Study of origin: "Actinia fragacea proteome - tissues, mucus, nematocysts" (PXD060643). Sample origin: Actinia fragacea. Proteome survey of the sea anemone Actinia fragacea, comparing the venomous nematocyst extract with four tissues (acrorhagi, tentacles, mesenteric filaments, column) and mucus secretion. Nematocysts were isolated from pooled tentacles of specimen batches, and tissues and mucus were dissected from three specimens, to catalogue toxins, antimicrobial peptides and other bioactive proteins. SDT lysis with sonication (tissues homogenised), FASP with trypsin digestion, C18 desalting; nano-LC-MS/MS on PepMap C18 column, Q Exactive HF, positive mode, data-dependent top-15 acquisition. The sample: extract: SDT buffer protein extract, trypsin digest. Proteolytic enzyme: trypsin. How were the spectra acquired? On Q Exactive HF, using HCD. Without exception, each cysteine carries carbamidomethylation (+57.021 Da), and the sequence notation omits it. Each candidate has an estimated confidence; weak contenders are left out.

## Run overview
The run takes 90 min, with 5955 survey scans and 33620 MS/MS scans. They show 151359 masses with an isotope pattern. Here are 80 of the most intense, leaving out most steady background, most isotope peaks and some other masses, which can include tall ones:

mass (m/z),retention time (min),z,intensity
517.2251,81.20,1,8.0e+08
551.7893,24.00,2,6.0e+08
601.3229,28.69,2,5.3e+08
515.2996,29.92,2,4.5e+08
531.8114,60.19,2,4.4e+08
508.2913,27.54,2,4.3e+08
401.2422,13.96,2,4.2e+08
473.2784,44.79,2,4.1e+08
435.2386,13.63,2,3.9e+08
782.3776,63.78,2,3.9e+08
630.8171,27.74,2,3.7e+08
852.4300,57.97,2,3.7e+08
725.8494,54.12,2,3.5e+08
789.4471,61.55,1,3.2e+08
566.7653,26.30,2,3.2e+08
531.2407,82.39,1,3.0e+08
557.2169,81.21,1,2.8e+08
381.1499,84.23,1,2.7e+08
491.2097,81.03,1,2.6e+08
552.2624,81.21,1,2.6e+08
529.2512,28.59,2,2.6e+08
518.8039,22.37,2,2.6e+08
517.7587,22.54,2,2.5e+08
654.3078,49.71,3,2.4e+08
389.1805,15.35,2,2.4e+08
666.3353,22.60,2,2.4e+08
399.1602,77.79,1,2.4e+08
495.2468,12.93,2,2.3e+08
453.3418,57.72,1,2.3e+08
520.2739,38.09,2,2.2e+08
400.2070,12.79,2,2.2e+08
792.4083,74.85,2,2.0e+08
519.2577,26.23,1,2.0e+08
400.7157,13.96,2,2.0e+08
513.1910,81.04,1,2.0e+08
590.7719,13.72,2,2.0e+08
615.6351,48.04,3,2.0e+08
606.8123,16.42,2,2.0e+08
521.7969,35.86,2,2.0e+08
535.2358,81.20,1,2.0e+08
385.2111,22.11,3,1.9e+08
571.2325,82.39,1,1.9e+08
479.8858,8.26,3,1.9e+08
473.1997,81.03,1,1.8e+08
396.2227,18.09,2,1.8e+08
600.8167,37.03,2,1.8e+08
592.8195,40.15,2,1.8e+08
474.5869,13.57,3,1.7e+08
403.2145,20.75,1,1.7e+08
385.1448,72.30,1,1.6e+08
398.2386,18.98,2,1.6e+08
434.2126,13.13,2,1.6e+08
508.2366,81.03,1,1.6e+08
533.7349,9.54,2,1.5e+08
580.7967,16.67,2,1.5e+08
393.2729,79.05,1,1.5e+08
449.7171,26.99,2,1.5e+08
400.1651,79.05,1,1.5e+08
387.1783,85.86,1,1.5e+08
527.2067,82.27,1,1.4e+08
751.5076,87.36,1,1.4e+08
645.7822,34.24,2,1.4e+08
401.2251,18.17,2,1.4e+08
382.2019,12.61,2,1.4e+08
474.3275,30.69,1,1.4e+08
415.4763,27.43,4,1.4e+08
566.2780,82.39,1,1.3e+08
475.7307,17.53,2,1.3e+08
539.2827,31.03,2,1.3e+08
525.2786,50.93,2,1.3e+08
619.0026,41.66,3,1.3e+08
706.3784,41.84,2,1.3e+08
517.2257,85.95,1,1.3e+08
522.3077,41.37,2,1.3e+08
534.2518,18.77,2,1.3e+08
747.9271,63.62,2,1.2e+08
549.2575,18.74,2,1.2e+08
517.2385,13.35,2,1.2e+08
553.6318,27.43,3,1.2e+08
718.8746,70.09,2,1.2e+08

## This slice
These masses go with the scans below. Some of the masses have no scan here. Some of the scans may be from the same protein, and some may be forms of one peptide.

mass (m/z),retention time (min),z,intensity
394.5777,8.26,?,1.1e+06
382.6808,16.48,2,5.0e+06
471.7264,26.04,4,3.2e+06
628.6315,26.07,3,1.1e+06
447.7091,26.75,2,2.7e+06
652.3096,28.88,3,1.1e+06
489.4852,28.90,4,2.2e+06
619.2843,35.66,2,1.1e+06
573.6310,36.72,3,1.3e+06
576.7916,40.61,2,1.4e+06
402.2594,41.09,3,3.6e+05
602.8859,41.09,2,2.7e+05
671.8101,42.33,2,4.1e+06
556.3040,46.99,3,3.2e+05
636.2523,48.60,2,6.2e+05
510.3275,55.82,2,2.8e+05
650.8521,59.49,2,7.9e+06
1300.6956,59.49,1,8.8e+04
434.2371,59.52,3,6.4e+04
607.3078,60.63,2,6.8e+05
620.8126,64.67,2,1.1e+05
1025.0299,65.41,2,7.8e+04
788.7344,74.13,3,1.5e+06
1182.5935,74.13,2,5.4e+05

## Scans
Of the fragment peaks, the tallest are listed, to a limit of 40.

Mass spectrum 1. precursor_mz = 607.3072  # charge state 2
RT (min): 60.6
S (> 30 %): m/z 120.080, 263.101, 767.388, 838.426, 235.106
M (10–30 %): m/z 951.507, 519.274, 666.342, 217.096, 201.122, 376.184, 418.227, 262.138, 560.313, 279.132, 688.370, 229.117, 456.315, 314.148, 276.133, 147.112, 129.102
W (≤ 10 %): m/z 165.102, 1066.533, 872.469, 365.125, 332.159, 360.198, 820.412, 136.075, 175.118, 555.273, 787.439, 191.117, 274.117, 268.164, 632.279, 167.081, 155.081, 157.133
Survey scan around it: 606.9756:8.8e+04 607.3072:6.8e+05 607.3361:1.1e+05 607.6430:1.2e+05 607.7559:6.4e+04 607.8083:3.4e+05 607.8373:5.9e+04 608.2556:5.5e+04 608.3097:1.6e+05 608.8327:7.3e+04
Peptide call: FDLATFTGVDK - 0.99
Explained peaks: [(120.080, "F immonium"), (129.102, "y1-H2O"), (147.112, "y1"), (201.122, "internal DL-CO"), (229.117, "internal DL"), (235.106, "a2"), (262.138, "y2"), (263.101, "b2"), (376.184, "b3"), (418.227, "y4"), (519.274, "y5"), (666.342, "y6"), (767.388, "y7"), (820.412, "y8-H2O"), (838.426, "y8"), (951.507, "y9"), (1066.533, "y10")]

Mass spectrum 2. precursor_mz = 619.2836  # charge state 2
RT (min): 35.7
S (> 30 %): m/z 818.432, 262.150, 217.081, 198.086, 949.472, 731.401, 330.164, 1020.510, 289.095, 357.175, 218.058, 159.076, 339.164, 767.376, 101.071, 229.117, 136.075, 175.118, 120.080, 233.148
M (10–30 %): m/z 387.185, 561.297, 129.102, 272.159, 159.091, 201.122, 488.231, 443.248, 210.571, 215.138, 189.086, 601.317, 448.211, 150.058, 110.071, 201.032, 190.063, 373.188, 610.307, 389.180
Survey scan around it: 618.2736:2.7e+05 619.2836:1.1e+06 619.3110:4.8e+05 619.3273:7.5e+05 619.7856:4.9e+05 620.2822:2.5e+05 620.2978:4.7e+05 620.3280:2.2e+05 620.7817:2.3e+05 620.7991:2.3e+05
Peptide call: GCAMSGLIADSR - 0.99
Explained peaks: [(175.118, "y1"), (190.063, "a2"), (218.058, "b2"), (262.150, "y2"), (289.095, "b3"), (387.185, "internal IADS"), (448.211, "y4"), (561.297, "y5"), (731.401, "y7"), (818.432, "y8"), (949.472, "y9"), (1020.510, "y10")]

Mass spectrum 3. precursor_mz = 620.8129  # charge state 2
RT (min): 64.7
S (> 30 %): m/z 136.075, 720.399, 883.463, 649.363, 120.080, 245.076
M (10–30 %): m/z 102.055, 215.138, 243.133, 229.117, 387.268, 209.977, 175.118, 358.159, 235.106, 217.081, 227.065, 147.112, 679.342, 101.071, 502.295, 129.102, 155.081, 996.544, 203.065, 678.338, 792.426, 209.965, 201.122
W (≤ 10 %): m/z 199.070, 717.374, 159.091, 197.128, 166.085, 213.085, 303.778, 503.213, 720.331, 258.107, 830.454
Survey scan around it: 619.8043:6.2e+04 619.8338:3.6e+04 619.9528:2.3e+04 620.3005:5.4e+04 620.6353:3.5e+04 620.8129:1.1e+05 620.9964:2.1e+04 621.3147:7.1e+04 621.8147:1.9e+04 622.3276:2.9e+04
Peptide call: EDLYAFDVLR - 0.99
Explained peaks: [(102.055, "a1"), (120.080, "F immonium"), (136.075, "Y immonium"), (175.118, "y1"), (201.122, "internal DL-CO"), (217.081, "a2"), (227.065, "b2-H2O"), (229.117, "internal DL"), (235.106, "internal YA"), (245.076, "b2"), (358.159, "b3"), (387.268, "y3"), (502.295, "y4"), (503.213, "b4-H2O"), (649.363, "y5"), (720.399, "y6"), (883.463, "y7"), (996.544, "y8")]

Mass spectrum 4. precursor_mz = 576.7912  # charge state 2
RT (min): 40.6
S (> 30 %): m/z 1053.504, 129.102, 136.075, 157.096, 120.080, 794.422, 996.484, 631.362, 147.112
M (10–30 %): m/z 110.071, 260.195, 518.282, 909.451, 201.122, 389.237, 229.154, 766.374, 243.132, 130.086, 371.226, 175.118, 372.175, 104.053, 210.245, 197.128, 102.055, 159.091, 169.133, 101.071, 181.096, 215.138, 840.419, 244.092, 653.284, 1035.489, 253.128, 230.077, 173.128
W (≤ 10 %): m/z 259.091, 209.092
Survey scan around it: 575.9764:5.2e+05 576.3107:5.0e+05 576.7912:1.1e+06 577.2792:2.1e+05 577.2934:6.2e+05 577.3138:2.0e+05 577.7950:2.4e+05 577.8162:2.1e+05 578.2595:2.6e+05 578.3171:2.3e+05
Peptide call: VGSDYLEEIK - 0.99
Explained peaks: [(102.055, "E immonium"), (129.102, "a2"), (130.086, "y1-NH3"), (136.075, "Y immonium"), (147.112, "y1"), (157.096, "b2"), (215.138, "internal LE-CO"), (243.132, "internal LE"), (259.091, "internal EE"), (260.195, "y2"), (371.226, "y3-H2O"), (372.175, "internal LEE"), (389.237, "y3"), (518.282, "y4"), (631.362, "y5"), (794.422, "y6"), (909.451, "y7"), (996.484, "y8"), (1035.489, "y9-H2O"), (1053.504, "y9")]

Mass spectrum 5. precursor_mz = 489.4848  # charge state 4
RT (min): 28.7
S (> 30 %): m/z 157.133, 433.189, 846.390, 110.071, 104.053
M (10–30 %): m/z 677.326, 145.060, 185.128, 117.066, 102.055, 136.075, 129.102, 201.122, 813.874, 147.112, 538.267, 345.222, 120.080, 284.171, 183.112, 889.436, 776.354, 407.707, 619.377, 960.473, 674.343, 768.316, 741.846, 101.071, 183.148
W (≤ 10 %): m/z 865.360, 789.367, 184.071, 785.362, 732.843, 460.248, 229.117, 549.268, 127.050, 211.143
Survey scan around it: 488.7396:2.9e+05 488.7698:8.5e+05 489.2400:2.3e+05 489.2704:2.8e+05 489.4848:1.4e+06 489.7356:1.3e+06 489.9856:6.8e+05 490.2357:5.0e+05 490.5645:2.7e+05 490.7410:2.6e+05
Peptide call: AIGSGSEGAQHALEEAYHK - 0.99
Explained peaks: [(101.071, "Q immonium"), (102.055, "E immonium"), (110.071, "H immonium"), (117.066, "internal GS-CO"), (127.050, "internal GS-H2O"), (129.102, "y1-H2O"), (136.075, "Y immonium"), (145.060, "internal GS"), (147.112, "y1"), (157.133, "a2"), (185.128, "b2"), (284.171, "y2"), (549.268, "y9²⁺"), (677.326, "y12²⁺"), (732.843, "y13-H2O²⁺"), (741.846, "y13²⁺"), (776.354, "y6"), (785.362, "y14²⁺"), (813.874, "y15²⁺"), (889.436, "y7"), (960.473, "y8")]

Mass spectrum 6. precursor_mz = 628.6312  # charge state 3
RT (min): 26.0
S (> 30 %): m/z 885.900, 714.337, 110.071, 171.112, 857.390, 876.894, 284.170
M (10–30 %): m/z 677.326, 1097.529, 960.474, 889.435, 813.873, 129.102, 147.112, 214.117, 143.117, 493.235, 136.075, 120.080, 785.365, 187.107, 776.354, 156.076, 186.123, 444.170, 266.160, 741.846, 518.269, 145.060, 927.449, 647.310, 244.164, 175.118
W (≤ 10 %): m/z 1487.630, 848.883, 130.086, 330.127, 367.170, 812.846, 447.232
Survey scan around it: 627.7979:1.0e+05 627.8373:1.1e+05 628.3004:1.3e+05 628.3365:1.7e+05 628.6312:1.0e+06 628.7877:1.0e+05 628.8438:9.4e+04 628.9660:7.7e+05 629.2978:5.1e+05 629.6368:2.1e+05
Against scan 5, this peptide measures about 71.04 Da lighter. The peaks in common include that scan's y2, y6, y7, y8, y12²⁺, y13²⁺, y14²⁺ and y15²⁺.
Peptide call: IGSGSEGAQHALEEAYHK - 0.99
Explained peaks: [(110.071, "H immonium"), (129.102, "y1-H2O"), (130.086, "y1-NH3"), (136.075, "Y immonium"), (143.117, "a2"), (145.060, "internal GS"), (147.112, "y1"), (171.112, "b2"), (266.160, "y2-H2O"), (284.170, "y2"), (330.127, "internal EEA"), (447.232, "y3"), (518.269, "y4"), (647.310, "y5"), (677.326, "y12²⁺"), (741.846, "y13²⁺"), (776.354, "y6"), (785.365, "y14²⁺"), (813.873, "y15²⁺"), (848.883, "y16-NH3²⁺"), (857.390, "y16²⁺"), (876.894, "y17-H2O²⁺"), (885.900, "y17²⁺"), (889.435, "y7"), (960.474, "y8"), (1097.529, "y9")]

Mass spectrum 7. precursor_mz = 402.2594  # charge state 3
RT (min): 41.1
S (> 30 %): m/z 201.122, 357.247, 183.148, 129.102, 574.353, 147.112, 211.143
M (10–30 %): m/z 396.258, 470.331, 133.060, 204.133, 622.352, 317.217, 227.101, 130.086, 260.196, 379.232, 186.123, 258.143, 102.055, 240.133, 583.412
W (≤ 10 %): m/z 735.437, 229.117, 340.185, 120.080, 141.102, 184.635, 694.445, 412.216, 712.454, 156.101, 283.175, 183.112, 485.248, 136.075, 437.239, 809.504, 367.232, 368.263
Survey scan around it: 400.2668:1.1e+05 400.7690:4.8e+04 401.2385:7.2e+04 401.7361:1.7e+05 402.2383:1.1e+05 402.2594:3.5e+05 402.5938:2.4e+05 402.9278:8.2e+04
Peptide call: GKPIPEILPIK - 0.99
Explained peaks: [(102.055, "E immonium"), (129.102, "y1-H2O"), (130.086, "y1-NH3"), (147.112, "y1"), (186.123, "b2"), (260.196, "y2"), (283.175, "b3"), (340.185, "internal IPE"), (357.247, "y3"), (368.263, "a4"), (379.232, "b4-NH3"), (396.258, "b4"), (437.239, "internal PIPE"), (470.331, "y4"), (583.412, "y5"), (622.352, "b6"), (694.445, "y6-H2O"), (712.454, "y6"), (735.437, "b7"), (809.504, "y7")]

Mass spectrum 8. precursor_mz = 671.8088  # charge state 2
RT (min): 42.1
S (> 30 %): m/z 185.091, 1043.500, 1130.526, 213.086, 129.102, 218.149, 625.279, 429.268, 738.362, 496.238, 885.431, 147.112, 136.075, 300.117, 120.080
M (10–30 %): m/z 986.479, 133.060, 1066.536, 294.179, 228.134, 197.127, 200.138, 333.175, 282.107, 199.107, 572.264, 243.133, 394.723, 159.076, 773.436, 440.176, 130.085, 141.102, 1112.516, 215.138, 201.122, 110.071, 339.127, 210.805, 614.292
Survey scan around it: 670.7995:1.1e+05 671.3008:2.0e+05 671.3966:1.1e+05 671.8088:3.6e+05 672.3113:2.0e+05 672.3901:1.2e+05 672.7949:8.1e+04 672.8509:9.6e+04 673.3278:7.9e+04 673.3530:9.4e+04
Peptide call: DPSGTFIEYDAK - 0.99
Explained peaks: [(120.080, "F immonium"), (129.102, "y1-H2O"), (130.085, "y1-NH3"), (136.075, "Y immonium"), (147.112, "y1"), (159.076, "internal GT"), (185.091, "a2"), (200.138, "y2-H2O"), (201.122, "y2-NH3"), (213.086, "b2"), (215.138, "internal IE-CO"), (218.149, "y2"), (243.133, "internal IE"), (282.107, "b3-H2O"), (300.117, "b3"), (333.175, "y3"), (339.127, "b4-H2O"), (440.176, "b5-H2O"), (496.238, "y4"), (614.292, "y11²⁺"), (625.279, "y5"), (738.362, "y6"), (885.431, "y7"), (986.479, "y8"), (1043.500, "y9"), (1112.516, "y10-H2O"), (1130.526, "y10")]

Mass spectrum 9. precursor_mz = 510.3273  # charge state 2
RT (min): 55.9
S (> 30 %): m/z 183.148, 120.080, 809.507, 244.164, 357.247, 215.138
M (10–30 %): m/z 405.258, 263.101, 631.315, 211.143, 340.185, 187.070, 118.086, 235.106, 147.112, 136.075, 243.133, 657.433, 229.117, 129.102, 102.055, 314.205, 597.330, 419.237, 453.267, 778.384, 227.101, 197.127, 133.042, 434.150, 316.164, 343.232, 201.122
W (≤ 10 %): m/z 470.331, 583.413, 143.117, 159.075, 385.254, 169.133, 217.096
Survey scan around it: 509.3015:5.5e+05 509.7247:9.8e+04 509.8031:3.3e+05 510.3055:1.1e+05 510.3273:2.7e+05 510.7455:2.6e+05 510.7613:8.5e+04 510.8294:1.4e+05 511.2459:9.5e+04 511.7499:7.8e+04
Against scan 7, the neutral mass is about 185.12 Da lighter. Shared peaks include scan 7's y1, y3, y4, y5 and y7. Moved by the same mass: that scan's b4 to 211.143 (b2 here).
Peptide call: PIPEILPIK - 0.99
Explained peaks: [(102.055, "E immonium"), (129.102, "y1-H2O"), (147.112, "y1"), (183.148, "a2"), (211.143, "b2"), (340.185, "internal IPE"), (357.247, "y3"), (405.258, "y7²⁺"), (453.267, "internal IPEI"), (470.331, "y4"), (583.413, "y5"), (809.507, "y7")]

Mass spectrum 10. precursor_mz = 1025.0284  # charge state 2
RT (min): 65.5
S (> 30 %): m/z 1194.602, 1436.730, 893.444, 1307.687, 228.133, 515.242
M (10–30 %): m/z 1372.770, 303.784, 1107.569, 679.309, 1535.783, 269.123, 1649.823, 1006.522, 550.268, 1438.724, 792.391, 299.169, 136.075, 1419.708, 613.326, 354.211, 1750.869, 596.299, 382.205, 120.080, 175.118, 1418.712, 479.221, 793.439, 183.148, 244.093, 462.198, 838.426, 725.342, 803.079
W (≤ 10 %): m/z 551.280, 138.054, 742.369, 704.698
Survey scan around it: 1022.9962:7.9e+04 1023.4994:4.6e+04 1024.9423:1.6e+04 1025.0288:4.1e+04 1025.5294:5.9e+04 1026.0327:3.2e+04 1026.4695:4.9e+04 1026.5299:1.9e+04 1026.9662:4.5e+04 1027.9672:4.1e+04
Peptide call: LNATNVELSTITVE[Methyl]NNFR - 0.50
Explained peaks: [(120.080, "F immonium"), (175.118, "y1"), (228.133, "b2"), (299.169, "b3"), (382.205, "b4-H2O"), (550.268, "y4"), (596.299, "b6-NH3"), (613.326, "b6"), (725.342, "b7-NH3"), (742.369, "b7"), (792.391, "y6"), (838.426, "b8-NH3"), (893.444, "y7"), (1006.522, "y8"), (1107.569, "y9"), (1194.602, "y10"), (1307.687, "y11"), (1418.712, "y12-H2O"), (1419.708, "y12-NH3"), (1436.730, "y12"), (1535.783, "y13"), (1649.823, "y14"), (1750.869, "y15")]

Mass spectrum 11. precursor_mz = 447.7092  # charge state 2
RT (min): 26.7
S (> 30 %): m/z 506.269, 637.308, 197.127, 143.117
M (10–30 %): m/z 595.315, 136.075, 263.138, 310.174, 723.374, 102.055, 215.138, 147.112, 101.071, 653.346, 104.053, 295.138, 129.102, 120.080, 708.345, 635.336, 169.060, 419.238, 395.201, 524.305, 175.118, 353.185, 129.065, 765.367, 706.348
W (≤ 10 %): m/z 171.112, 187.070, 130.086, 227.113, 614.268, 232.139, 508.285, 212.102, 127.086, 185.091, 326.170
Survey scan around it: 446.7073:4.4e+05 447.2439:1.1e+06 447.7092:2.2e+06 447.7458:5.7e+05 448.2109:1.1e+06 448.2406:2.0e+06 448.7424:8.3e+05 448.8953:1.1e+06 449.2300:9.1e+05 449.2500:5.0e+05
Peptide call: EGAMSRPF - 0.99
Explained peaks: [(102.055, "a1"), (104.053, "M immonium"), (120.080, "F immonium"), (169.060, "b2-H2O"), (187.070, "b2"), (263.138, "y2"), (419.238, "y3"), (506.269, "y4"), (614.268, "b6-H2O"), (637.308, "y5"), (708.345, "y6"), (765.367, "y7")]

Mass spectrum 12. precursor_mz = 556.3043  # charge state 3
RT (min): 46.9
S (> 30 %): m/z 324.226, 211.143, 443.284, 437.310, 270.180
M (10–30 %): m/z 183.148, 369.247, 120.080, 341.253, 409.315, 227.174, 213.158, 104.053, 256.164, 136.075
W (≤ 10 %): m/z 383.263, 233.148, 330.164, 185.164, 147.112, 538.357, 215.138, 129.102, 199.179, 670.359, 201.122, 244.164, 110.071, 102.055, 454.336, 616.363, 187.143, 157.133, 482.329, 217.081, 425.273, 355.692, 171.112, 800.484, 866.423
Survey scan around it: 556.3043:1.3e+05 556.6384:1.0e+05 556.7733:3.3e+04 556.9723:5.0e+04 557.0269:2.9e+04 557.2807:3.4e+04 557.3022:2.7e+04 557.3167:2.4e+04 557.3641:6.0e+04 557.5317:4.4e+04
Peptide call: HTKEELEALVQEIK - 0.45
Explained peaks: [(102.055, "E immonium"), (110.071, "H immonium"), (129.102, "y1-H2O"), (147.112, "y1"), (616.363, "y5"), (800.484, "y7")]

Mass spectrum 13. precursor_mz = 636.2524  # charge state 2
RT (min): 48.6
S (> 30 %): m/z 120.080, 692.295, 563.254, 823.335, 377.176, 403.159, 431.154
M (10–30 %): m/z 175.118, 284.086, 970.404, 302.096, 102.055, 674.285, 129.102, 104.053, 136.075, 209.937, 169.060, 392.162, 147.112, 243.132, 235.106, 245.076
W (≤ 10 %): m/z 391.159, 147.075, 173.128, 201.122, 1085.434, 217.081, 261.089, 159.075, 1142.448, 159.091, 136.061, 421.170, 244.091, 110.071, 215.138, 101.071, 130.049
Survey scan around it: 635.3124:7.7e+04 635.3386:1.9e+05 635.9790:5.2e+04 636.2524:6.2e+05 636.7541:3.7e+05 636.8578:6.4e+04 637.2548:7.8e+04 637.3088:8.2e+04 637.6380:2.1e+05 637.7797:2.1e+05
Peptide call: EGDFMEWSDR - 0.99
Explained peaks: [(102.055, "a1"), (104.053, "M immonium"), (120.080, "F immonium"), (159.075, "a2"), (159.091, "W immonium"), (169.060, "b2-H2O"), (175.118, "y1"), (261.089, "internal ME"), (284.086, "b3-H2O"), (302.096, "b3"), (377.176, "y3"), (403.159, "internal EWS"), (431.154, "b4-H2O"), (563.254, "y4"), (674.285, "y5-H2O"), (692.295, "y5"), (823.335, "y6"), (970.404, "y7"), (1085.434, "y8"), (1142.448, "y9")]

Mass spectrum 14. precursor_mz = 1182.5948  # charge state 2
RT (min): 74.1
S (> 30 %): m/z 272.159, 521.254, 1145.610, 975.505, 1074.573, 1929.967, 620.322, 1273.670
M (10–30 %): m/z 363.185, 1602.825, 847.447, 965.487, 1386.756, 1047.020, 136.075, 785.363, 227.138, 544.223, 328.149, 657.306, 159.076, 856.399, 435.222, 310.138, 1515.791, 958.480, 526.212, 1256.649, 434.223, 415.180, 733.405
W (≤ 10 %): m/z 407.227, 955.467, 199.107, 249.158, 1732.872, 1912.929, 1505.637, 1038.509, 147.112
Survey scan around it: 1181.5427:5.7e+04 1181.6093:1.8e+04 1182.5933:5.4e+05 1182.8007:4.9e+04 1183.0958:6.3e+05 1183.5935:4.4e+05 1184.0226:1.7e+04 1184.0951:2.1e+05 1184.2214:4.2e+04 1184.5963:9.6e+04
Peptide call: SAIYPTESELQAVQNIVSASEK - 0.99
Explained peaks: [(136.075, "Y immonium"), (147.112, "y1"), (159.076, "b2"), (199.107, "internal PT"), (272.159, "b3"), (310.138, "internal PTE-H2O"), (328.149, "internal PTE"), (363.185, "y3"), (407.227, "a4"), (415.180, "internal PTES"), (434.223, "y4"), (435.222, "b4"), (521.254, "y5"), (544.223, "internal PTESE"), (620.322, "y6"), (657.306, "internal PTESEL"), (733.405, "y7"), (847.447, "y8"), (958.480, "y9-NH3"), (965.487, "y18²⁺"), (975.505, "y9"), (1038.509, "y19-NH3²⁺"), (1047.020, "y19²⁺"), (1074.573, "y10"), (1145.610, "y11"), (1256.649, "y12-NH3"), (1273.670, "y12"), (1386.756, "y13"), (1515.791, "y14"), (1602.825, "y15"), (1929.967, "y18")]

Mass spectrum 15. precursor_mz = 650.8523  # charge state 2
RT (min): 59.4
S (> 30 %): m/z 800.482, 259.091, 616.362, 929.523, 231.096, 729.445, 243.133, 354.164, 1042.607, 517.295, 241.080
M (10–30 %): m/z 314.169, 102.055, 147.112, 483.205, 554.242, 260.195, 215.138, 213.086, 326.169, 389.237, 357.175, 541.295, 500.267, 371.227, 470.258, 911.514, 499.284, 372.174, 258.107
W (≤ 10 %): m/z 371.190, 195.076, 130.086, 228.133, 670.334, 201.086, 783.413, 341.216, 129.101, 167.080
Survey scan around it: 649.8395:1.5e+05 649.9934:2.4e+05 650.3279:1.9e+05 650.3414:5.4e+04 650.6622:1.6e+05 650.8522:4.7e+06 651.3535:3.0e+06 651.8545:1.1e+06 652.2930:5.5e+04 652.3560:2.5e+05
Peptide call: EELEALVQEIK - 0.99
Explained peaks: [(102.055, "a1"), (129.101, "y1-H2O"), (130.086, "y1-NH3"), (147.112, "y1"), (201.086, "internal EA"), (215.138, "internal EL-CO"), (228.133, "internal VQ"), (231.096, "a2"), (241.080, "b2-H2O"), (243.133, "internal EL"), (258.107, "internal QE"), (259.091, "b2"), (260.195, "y2"), (314.169, "internal LEA"), (341.216, "internal LVQ"), (354.164, "b3-H2O"), (357.175, "internal VQE"), (371.190, "internal QEI"), (371.227, "y3-H2O"), (372.174, "b3"), (389.237, "y3"), (470.258, "internal LVQE"), (483.205, "b4-H2O"), (499.284, "y4-H2O"), (500.267, "y4-NH3"), (517.295, "y4"), (554.242, "b5-H2O"), (616.362, "y5"), (729.445, "y6"), (800.482, "y7"), (911.514, "y8-H2O"), (929.523, "y8"), (1042.607, "y9")]

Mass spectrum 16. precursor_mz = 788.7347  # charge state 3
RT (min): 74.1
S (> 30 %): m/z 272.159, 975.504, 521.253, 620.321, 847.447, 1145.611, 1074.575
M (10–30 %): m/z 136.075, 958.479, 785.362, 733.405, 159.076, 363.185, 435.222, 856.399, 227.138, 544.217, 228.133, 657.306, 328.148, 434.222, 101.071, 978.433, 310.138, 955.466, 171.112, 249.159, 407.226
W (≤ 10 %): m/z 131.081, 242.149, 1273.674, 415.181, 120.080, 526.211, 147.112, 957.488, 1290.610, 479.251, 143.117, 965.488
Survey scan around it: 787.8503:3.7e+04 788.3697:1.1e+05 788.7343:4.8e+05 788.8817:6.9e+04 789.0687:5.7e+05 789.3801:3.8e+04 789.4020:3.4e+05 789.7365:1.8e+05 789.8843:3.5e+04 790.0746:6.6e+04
Same neutral mass as scan 14, in a different charge state and at about the same time. Recurring here: scan 14's y6, y7, y8, y9, y10, y11, y12 and y18²⁺.
Peptide call: SAIYPTESELQAVQNIVSASEK - 0.99
Explained peaks: [(101.071, "Q immonium"), (131.081, "a2"), (136.075, "Y immonium"), (143.117, "internal AV-CO"), (147.112, "y1"), (159.076, "b2"), (171.112, "internal AV"), (228.133, "internal VQ"), (242.149, "internal LQ"), (272.159, "b3"), (310.138, "internal PTE-H2O"), (328.148, "internal PTE"), (363.185, "y3"), (407.226, "a4"), (415.181, "internal PTES"), (434.222, "y4"), (435.222, "b4"), (479.251, "y9-H2O²⁺"), (521.253, "y5"), (620.321, "y6"), (657.306, "internal PTESEL"), (733.405, "y7"), (847.447, "y8"), (957.488, "y9-H2O"), (958.479, "y9-NH3"), (965.488, "y18²⁺"), (975.504, "y9"), (978.433, "b9"), (1074.575, "y10"), (1145.611, "y11"), (1273.674, "y12"), (1290.610, "b12")]

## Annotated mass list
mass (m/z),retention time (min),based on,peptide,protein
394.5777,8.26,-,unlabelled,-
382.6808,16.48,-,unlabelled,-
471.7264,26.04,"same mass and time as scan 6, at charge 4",IGSGSEGAQHALEEAYHK,Proteasome subunit alpha type (A0A6P8IZM9)
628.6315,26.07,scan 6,IGSGSEGAQHALEEAYHK,Proteasome subunit alpha type (A0A6P8IZM9)
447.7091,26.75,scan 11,EGAMSRPF,Proteasome subunit alpha type (A0A6P8IZM9)
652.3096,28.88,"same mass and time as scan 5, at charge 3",AIGSGSEGAQHALEEAYHK,Proteasome subunit alpha type (A0A6P8IZM9)
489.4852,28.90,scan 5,AIGSGSEGAQHALEEAYHK,Proteasome subunit alpha type (A0A6P8IZM9)
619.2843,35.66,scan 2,GCAMSGLIADSR,Proteasome subunit alpha type (A0A6P8IZM9)
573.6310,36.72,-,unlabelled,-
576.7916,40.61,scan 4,VGSDYLEEIK,Zinc finger RNA-binding protein-like (A0A6P8HAJ9)
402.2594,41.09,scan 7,GKPIPEILPIK,Zinc finger RNA-binding protein-like (A0A6P8HAJ9)
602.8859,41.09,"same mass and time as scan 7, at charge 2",GKPIPEILPIK,Zinc finger RNA-binding protein-like (A0A6P8HAJ9)
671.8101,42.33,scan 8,DPSGTFIEYDAK,Proteasome subunit alpha type (A0A6P8IZM9)
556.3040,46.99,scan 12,HTKEELEALVQEIK (only a guess),"Proteasome subunit alpha type (A0A6P8IZM9), if the peptide is right"
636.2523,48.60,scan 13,EGDFMEWSDR,Zinc finger RNA-binding protein-like (A0A6P8HAJ9)
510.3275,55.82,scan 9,PIPEILPIK,Zinc finger RNA-binding protein-like (A0A6P8HAJ9)
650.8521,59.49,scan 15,EELEALVQEIK,Proteasome subunit alpha type (A0A6P8IZM9)
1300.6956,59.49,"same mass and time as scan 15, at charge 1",EELEALVQEIK,Proteasome subunit alpha type (A0A6P8IZM9)
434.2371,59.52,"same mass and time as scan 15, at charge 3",EELEALVQEIK,Proteasome subunit alpha type (A0A6P8IZM9)
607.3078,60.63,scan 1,FDLATFTGVDK,Zinc finger RNA-binding protein-like (A0A6P8HAJ9)
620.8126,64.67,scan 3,EDLYAFDVLR,Asparagine synthetase [glutamine-hydrolyzing] (A0A6P8IIX7)
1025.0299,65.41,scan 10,LNATNVELSTITVE[Methyl]NNFR (uncertain),"Proteasome subunit alpha type (A0A6P8IZM9), if the peptide is right"
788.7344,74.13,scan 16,SAIYPTESELQAVQNIVSASEK,Zinc finger RNA-binding protein-like (A0A6P8HAJ9)
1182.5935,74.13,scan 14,SAIYPTESELQAVQNIVSASEK,Zinc finger RNA-binding protein-like (A0A6P8HAJ9)

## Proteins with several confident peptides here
- Scans 1, 4, 7, 9, 13, 14 and 16: 6 peptides of Zinc finger RNA-binding protein-like (LOC116290562, A0A6P8HAJ9, Actinia tenebrosa). These scans cover residues 372-382, 473-483, 487-496, 612-621 and 660-681 of its 1055 residues.
- Scans 2, 5, 6, 8, 11 and 15: 6 peptides of Proteasome subunit alpha type (LOC116305451, A0A6P8IZM9, Actinia tenebrosa). These scans cover residues 75-86, 130-137, 157-187 and 232-242 of its 242 residues. Scans 10 and 12 may belong here too.